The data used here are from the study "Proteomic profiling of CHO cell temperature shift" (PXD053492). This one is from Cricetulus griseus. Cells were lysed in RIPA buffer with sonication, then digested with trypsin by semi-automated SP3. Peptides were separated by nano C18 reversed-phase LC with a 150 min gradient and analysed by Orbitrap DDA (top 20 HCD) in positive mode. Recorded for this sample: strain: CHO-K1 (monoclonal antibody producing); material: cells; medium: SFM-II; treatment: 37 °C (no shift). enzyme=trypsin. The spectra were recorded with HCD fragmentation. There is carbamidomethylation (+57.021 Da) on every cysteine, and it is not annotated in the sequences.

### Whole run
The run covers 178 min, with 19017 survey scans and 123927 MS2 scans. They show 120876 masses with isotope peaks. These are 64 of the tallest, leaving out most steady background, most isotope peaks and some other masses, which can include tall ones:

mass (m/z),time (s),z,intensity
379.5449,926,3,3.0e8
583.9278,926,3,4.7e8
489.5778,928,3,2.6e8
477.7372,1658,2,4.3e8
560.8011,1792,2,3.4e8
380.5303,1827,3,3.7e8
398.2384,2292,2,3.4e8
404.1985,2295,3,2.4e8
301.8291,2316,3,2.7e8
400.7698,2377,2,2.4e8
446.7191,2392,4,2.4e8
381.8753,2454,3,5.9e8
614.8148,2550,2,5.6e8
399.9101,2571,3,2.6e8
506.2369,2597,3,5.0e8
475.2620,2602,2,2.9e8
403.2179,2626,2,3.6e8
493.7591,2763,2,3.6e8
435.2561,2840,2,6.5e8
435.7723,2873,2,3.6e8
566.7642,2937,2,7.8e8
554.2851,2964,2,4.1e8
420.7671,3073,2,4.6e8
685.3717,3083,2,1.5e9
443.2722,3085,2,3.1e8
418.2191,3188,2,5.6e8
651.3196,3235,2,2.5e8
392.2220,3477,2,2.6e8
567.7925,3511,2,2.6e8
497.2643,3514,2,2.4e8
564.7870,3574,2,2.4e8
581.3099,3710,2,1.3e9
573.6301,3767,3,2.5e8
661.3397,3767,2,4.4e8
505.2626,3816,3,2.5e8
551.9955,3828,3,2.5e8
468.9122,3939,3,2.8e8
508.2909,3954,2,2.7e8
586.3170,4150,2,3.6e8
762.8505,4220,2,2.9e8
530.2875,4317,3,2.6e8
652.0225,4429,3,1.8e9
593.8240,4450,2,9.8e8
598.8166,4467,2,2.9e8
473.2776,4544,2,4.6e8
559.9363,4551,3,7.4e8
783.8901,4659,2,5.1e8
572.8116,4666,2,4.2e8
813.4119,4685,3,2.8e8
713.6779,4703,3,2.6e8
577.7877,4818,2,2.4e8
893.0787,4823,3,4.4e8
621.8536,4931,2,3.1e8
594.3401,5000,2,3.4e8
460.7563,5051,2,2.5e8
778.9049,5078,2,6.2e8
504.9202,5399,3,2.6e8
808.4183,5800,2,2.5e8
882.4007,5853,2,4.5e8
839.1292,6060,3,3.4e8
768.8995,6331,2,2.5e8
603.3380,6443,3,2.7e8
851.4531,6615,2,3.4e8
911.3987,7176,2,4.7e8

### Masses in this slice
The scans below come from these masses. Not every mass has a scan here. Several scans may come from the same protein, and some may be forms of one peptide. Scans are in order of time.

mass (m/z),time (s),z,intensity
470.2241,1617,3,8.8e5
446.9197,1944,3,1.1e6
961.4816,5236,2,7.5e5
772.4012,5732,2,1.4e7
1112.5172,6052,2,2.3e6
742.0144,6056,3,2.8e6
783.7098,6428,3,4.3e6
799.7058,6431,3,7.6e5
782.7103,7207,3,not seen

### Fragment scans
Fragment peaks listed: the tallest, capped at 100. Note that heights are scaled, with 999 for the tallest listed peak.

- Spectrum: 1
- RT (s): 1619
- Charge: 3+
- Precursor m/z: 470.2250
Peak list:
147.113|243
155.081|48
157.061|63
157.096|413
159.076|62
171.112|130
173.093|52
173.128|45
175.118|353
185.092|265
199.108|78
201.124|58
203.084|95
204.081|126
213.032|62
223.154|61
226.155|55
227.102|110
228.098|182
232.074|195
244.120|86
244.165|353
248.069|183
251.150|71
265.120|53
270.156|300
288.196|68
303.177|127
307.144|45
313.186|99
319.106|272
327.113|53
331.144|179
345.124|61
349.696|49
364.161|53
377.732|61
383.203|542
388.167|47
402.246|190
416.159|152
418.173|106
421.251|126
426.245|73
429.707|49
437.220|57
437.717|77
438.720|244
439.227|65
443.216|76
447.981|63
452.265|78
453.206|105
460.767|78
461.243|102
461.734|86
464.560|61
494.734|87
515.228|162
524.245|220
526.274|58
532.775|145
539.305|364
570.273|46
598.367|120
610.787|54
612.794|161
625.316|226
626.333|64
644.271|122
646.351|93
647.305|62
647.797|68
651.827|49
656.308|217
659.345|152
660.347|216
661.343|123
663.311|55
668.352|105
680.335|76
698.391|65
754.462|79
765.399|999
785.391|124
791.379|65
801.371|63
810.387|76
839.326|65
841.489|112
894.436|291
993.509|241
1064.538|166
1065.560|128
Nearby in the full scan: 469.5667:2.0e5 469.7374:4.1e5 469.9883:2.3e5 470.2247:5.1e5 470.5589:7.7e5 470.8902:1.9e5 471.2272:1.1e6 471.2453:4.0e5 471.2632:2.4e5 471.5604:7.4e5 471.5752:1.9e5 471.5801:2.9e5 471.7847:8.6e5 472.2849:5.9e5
Labelled peaks:
- y1 +R, 175.118
- y2 +Q, 303.177
- y3 +V, 402.246
- y4 +H, 539.305
- y4^2, 270.156
- y5 +E, 668.352
- y6 +P, 765.399
- y6^2, 383.203
- y7 +E, 894.436
- y8 +V, 993.509
- y9 +A, 1064.538
- y9^2, 532.775
- y10^2 +C, 612.794
- y11^2 +S, 656.308
- b2 +PS, 185.092
- b3 +C, 345.124
- b4 +A, 416.159
- b5 +V, 515.228
- b6 +E, 644.271
- y7-H2O^2, 438.720
- y11-H2O^2, 647.305
- y11-NH3^2, 647.797
- b3-H2O, 327.113
- a2, 157.096
- a4, 388.167
- int AV, 171.112
- int EP-CO, 199.108
- int CA-CO, 204.081
- int EP, 227.102
- int CA, 232.074
- int SC, 248.069
- int SCA, 319.106
- int CAV, 331.144
- int PEH, 364.161
- int SCAV, 418.173
Peptide matches:
1) PSCAVEPEHVQR: secure, 99%
Protein: Cytidine deaminase (Cda, A0A9J7FAZ8)

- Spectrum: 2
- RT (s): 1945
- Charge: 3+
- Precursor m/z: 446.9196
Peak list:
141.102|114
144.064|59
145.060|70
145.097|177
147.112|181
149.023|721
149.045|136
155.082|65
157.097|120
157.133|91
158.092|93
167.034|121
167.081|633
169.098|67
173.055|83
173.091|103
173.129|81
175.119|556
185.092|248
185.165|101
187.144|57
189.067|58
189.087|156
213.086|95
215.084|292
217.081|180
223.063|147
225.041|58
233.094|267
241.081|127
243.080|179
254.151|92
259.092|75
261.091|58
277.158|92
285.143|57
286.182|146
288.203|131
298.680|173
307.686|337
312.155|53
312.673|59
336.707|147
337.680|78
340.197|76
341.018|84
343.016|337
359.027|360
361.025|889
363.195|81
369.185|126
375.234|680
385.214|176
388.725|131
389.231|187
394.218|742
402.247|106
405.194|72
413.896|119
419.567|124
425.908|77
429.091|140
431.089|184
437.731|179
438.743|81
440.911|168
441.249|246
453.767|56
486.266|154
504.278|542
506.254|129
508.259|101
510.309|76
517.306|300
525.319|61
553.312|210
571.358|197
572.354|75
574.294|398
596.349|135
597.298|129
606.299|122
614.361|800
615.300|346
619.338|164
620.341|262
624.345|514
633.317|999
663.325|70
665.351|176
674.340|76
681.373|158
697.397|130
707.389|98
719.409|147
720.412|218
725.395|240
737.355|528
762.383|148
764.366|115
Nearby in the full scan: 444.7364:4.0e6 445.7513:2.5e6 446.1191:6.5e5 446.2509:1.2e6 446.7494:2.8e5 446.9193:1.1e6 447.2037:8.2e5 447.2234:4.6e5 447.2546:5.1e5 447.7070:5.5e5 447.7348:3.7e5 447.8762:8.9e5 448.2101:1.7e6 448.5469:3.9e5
Labelled peaks:
- y1 +R, 175.119
- y5, 517.306
- y6 +P, 614.361
- y6^2, 307.686
- y12^2, 620.341
- y12^3, 413.896
- b5, 553.312
- b5^2, 277.158
- b6 +A, 624.345
- b6^2, 312.673
- b7 +T, 725.395
- b7^2, 363.195
- y1-NH3, 158.092
- y6-H2O, 596.349
- y6-H2O^2, 298.680
- y7-H2O, 697.397
- y8-NH3^2, 385.214
- b7-H2O, 707.389
- precursor-H2O^3, 440.911
- precursor-NH3^3, 441.249
Peptide matches:
1) VRPEAATPATAVR: secure, 98%
Protein: LOW QUALITY PROTEIN: junction-mediating and -regulatory protein isoform X2 (Jmy, A0A9J7JGZ9)

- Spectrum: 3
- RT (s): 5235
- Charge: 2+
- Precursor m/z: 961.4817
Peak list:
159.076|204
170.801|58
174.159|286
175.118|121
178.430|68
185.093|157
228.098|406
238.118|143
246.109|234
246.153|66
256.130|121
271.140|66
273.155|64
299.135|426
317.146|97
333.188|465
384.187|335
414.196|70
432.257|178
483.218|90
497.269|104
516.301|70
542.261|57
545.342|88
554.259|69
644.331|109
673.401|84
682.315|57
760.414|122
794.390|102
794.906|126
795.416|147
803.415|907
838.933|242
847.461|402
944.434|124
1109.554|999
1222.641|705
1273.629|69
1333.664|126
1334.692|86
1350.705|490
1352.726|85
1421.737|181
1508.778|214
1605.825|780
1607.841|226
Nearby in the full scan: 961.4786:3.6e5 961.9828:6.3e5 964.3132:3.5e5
Labelled peaks:
- y1 +R, 175.118
- y2 +A, 246.153
- y3 +S, 333.188
- y4 +V, 432.257
- y5 +L, 545.342
- y6 +Q, 673.401
- y8 +SS, 847.461
- y10 +FD, 1109.554
- y11 +L, 1222.641
- y12 +Q, 1350.705
- y13 +A, 1421.737
- y14 +S, 1508.778
- y15 +P, 1605.825
- y15^2, 803.415
- y16^2 +A, 838.933
- b2 +SA, 159.076
- b3 +S, 246.109
- b4 +A, 317.146
- b5 +P, 414.196
- y12-NH3, 1333.664
- y15-NH3^2, 794.906
- b3-H2O, 228.098
- b4-H2O, 299.135
- b6-H2O, 483.218
- b7-H2O, 554.259
- b8-H2O, 682.315
- int PS, 185.093
- int SAP-H2O, 238.118
- int SAP, 256.130
- int PSAQ, 384.187
- int PSAQL, 497.269
Peptide matches:
1) SASAPSAQLFDSSQLVSAR: secure, 99%
Protein: LOW QUALITY PROTEIN: junction-mediating and -regulatory protein isoform X2 (Jmy, A0A9J7JGZ9)

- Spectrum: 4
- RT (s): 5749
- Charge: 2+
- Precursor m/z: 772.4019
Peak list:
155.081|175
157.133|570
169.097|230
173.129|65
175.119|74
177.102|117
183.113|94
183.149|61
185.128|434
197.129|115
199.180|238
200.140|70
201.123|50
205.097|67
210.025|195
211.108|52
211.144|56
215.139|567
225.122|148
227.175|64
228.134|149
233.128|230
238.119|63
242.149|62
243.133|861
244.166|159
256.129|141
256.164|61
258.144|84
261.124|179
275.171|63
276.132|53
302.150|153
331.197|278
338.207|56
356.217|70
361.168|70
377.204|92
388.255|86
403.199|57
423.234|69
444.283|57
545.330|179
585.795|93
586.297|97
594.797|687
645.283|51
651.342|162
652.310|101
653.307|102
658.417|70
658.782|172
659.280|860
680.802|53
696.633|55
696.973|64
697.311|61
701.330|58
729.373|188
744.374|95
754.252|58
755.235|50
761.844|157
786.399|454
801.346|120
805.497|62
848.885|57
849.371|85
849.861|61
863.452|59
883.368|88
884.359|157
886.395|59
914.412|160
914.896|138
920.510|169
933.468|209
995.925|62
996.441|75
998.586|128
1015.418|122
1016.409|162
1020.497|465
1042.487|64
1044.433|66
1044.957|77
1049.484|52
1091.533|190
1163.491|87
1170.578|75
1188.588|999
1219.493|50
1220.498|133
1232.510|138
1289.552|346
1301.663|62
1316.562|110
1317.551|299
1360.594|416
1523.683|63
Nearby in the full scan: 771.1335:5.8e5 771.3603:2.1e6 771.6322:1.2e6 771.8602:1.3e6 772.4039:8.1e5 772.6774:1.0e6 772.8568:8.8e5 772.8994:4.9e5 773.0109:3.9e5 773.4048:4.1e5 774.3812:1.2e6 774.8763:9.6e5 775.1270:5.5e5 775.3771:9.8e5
Labelled peaks:
- y2 +QK, 275.171
- y3 +L, 388.255
- y6 +PED, 729.373
- y7 +G, 786.399
- y8 +F, 933.468
- y9 +S, 1020.497
- y10 +A, 1091.533
- y11 +P, 1188.588
- y11^2, 594.797
- y12 +L, 1301.663
- y12^2, 651.342
- b2 +EL, 243.133
- b3 +L, 356.217
- y2-NH3, 258.144
- y11-H2O, 1170.578
- y11-H2O^2, 585.795
- b2-H2O, 225.122
- b3-H2O, 338.207
- a2, 215.139
- int PAS-H2O, 238.119
- int PAS, 256.129
- int FGP, 302.150
- int PASF, 403.199
- y11-H2O^2 13C, 586.297
Peptide matches:
1) ELLPASFGPEDLQK: secure, 99%
Protein: Cytidine deaminase (Cda, A0A9J7FAZ8)

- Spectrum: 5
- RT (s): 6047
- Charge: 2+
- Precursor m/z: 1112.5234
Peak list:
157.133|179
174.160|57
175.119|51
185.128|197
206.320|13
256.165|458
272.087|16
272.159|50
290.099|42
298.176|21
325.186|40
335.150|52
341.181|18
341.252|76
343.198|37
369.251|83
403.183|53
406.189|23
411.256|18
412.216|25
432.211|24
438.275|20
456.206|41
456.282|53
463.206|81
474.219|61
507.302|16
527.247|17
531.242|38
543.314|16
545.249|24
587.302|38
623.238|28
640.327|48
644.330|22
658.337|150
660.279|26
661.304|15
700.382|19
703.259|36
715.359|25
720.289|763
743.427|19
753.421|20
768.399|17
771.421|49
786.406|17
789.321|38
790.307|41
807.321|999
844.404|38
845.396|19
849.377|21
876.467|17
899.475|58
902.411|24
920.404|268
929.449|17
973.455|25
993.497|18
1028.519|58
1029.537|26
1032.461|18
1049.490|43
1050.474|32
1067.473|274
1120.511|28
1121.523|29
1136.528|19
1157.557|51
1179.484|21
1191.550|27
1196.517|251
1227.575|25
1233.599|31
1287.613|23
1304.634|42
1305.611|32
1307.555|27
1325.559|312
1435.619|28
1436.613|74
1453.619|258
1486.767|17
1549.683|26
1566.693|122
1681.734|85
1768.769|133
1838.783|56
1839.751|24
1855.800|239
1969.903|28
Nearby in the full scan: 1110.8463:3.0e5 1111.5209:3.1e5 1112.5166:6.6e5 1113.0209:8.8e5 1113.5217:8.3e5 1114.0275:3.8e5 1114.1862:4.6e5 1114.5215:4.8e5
Labelled peaks:
- y1 +R, 175.119
- y2 +C, 335.150
- y3 +A, 406.189
- y4 +G, 463.206
- y5 +C, 623.238
- y6 +P, 720.289
- y7 +S, 807.321
- y8 +I, 920.404
- y9 +F, 1067.473
- y10 +E, 1196.517
- y11 +E, 1325.559
- y12 +Q, 1453.619
- y13 +L, 1566.693
- y14 +D, 1681.734
- y15 +S, 1768.769
- y16 +S, 1855.800
- b2 +AI, 185.128
- b3 +A, 256.165
- b4 +I, 369.251
- b5 +S, 456.282
- b6 +S, 543.314
- b7 +D, 658.337
- b8 +L, 771.421
- b9 +Q, 899.475
- b10 +E, 1028.519
- b11 +E, 1157.557
- b12 +F, 1304.634
- y6-NH3, 703.259
- y7-H2O, 789.321
- y7-NH3, 790.307
- y10-NH3, 1179.484
- y11-H2O, 1307.555
- y12-H2O, 1435.619
- y13-NH3, 1549.683
- y16-NH3, 1838.783
- b5-H2O, 438.275
- b7-H2O, 640.327
- b8-H2O, 753.421
- b12-NH3, 1287.613
- a2, 157.133
- a4, 341.252
- a8, 743.427
- int SSD-H2O, 272.087
- int AIS, 272.159
- int SSD, 290.099
- int ISP, 298.176
- int ISSD, 403.183
Peptide matches:
1) AIAISSDLQEEFISPCGACR: secure, 99%
Protein: Cytidine deaminase (Cda, A0A9J7FAZ8)

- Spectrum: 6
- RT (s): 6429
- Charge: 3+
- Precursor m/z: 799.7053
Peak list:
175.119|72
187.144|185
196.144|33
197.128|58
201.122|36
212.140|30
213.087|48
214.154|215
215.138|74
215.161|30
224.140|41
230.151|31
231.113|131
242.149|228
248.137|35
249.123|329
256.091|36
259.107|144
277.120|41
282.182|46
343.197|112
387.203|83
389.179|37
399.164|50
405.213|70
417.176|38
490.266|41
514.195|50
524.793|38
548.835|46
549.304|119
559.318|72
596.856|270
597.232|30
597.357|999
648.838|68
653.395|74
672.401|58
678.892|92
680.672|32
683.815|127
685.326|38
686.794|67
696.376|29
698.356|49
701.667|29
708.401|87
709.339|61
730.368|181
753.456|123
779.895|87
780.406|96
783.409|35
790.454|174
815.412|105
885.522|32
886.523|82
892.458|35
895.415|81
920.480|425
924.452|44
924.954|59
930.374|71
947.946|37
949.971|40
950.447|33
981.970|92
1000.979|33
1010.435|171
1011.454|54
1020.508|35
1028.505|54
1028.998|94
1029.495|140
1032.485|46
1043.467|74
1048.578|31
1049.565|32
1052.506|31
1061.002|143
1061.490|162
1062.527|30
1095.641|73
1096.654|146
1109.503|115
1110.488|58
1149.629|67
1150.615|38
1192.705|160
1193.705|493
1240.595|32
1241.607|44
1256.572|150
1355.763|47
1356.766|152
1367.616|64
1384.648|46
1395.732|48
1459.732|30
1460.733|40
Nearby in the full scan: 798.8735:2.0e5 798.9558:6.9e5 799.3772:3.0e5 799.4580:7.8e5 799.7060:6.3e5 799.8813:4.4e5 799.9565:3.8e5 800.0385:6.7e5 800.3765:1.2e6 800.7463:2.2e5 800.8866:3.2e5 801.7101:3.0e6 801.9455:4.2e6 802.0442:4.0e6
Labelled peaks:
- y1 +R, 175.119
- y6, 708.401
- y8 +PD, 920.480
- y9 +K, 1048.578
- y9^2, 524.793
- y10 +T, 1149.629
- y11^2 +M(+15.99), 648.838
- y12 +Y, 1459.732
- y12^2, 730.368
- y13^2 +V, 779.895
- y14^2 +A, 815.412
- y15^2 +W(+31.99), 924.452
- y16^2 +D, 981.970
- y17^2 +T, 1032.485
- y18^2 +G, 1061.002
- b2 +EF, 277.120
- y12-CH4SO, 1395.732
- y15-CH4SO^2, 892.458
- y16-CH4SO^2, 949.971
- y18-CH4SO^2, 1028.998
- y18-NH3^2, 1052.506
- b2-H2O, 259.107
- b4-H2O, 417.176
- a2, 249.123
- int W(+31.99)AV, 389.179
- y15^2 13C, 924.954
- y18-CH4SO^2 13C, 1029.495
- y12 13C, 1460.733
Peptide matches:
1) EFGTDW(+31.99)AVYM(+15.99)TKPDGTYVIR: probable, 90%
Protein: Cytidine deaminase (Cda, A0A9J7FAZ8)

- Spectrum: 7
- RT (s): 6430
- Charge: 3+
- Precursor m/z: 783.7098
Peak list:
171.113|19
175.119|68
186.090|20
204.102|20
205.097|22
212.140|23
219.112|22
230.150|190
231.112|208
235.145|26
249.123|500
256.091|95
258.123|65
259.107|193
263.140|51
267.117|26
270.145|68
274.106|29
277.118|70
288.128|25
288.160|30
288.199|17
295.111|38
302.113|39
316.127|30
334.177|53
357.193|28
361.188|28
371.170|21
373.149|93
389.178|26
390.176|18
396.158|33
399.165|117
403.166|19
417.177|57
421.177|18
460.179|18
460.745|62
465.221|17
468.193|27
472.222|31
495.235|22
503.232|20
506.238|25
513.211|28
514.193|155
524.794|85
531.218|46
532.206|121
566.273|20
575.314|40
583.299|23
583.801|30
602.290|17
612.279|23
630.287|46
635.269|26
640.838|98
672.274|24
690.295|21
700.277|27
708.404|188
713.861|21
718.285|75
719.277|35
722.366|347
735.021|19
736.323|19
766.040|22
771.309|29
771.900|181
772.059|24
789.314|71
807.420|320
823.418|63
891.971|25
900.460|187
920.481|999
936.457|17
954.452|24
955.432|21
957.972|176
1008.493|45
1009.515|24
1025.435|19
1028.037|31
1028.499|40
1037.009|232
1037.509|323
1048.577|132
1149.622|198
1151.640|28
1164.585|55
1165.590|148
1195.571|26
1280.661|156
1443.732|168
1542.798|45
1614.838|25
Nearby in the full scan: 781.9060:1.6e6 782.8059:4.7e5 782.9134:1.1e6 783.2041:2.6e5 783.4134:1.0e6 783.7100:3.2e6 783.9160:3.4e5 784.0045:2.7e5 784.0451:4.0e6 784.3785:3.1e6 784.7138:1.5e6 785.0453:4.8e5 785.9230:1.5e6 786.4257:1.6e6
Against scan 6, the neutral mass is about 47.99 Da lighter. The peaks in common include scan 6's b2, y1, y6, y8, y9, y9^2 and y10. Shifted by that mass, divided by the ion's charge: that scan's y15^2 to 900.460, y16^2 to 957.972, y17^2 to 1008.493, y18^2 to 1037.009.
Labelled peaks:
- y1 +R, 175.119
- y2 +I, 288.199
- y6, 708.404
- y7 +D, 823.418
- y8 +P, 920.481
- y8^2, 460.745
- y9 +K, 1048.577
- y9^2, 524.794
- y10 +T, 1149.622
- y10^2, 575.314
- y11 +M, 1280.661
- y11^2, 640.838
- y12 +Y, 1443.732
- y12^2, 722.366
- y13 +V, 1542.798
- y13^2, 771.900
- y14^2 +A, 807.420
- y15^2 +W, 900.460
- y16^2 +D, 957.972
- y17^2 +T, 1008.493
- y18^2 +G, 1037.009
- b2 +EF, 277.118
- y12-NH3^2, 713.861
- y18-NH3^2, 1028.499
- b2-H2O, 259.107
- b3-H2O, 316.127
- b4-H2O, 417.177
- b5-H2O, 532.206
- b6-H2O, 718.285
- b7-H2O, 789.314
- a2, 249.123
- int AV, 171.113
- int FG, 205.097
- int TK-H2O, 212.140
- int TK, 230.150
- int VY-CO, 235.145
- int WA, 258.123
- int VY, 263.140
- int YM-CO, 267.117
- int YM, 295.111
- int DW, 302.113
- int AVY, 334.177
- int WAV, 357.193
- int MTK, 361.188
- int DWA, 373.149
- int YMT, 396.158
- int GTDW, 460.179
- int DWAV, 472.222
- y18^2 13C, 1037.509
Peptide matches:
1) EFGTDWAVYMTKPDGTYVIR: secure, 99%
Protein: Cytidine deaminase (Cda, A0A9J7FAZ8)

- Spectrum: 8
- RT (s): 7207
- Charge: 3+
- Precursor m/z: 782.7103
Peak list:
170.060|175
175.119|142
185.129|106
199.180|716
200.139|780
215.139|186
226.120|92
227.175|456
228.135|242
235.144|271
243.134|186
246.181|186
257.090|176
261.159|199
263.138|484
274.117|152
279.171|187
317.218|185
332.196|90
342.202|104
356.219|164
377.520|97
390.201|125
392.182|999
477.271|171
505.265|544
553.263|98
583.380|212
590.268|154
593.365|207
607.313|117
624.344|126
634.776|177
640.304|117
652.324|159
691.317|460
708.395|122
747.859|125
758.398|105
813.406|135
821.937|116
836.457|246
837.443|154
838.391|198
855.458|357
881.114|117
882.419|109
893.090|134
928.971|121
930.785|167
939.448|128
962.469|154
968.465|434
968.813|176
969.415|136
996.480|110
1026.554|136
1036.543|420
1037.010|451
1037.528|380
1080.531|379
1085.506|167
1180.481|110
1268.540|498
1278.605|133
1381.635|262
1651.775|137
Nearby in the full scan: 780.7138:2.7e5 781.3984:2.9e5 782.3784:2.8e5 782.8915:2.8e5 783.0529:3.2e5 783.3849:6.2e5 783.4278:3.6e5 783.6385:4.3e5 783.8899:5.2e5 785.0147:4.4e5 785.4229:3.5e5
Labelled peaks: none
Peptide matches: no confident match
Some peaks fit a peptide that may have been co-isolated: LLEMNLMHAPQVADAILGNQMFTHYDR, charge 4, m/z 782.88; its peaks: y1 175.119, b2 227.175, b3 356.219, y4 590.268, y5 691.317, y10 1268.540, y11 1381.635

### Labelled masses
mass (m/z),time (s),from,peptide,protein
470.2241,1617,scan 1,PSCAVEPEHVQR,Cda
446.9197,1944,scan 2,VRPEAATPATAVR,Jmy
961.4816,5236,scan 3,SASAPSAQLFDSSQLVSAR,Jmy
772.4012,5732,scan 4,ELLPASFGPEDLQK,Cda
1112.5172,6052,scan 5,AIAISSDLQEEFISPCGACR,Cda
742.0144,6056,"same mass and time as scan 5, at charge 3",AIAISSDLQEEFISPCGACR,Cda
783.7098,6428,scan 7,EFGTDWAVYMTKPDGTYVIR,Cda
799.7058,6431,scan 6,EFGTDW(+31.99)AVYM(+15.99)TKPDGTYVIR,Cda
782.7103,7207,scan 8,no label,-

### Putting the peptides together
- Scans 1, 4, 5, 6 and 7: 4 peptides of Cytidine deaminase (Cda, A0A9J7FAZ8). These scans cover residues 6-17, 84-103, 108-127 and 131-144 of its 147 residues.
- Scans 2 and 3: 2 peptides of LOW QUALITY PROTEIN: junction-mediating and -regulatory protein isoform X2 (Jmy, A0A9J7JGZ9). These scans cover residues 80-92 and 845-863 of its 979 residues.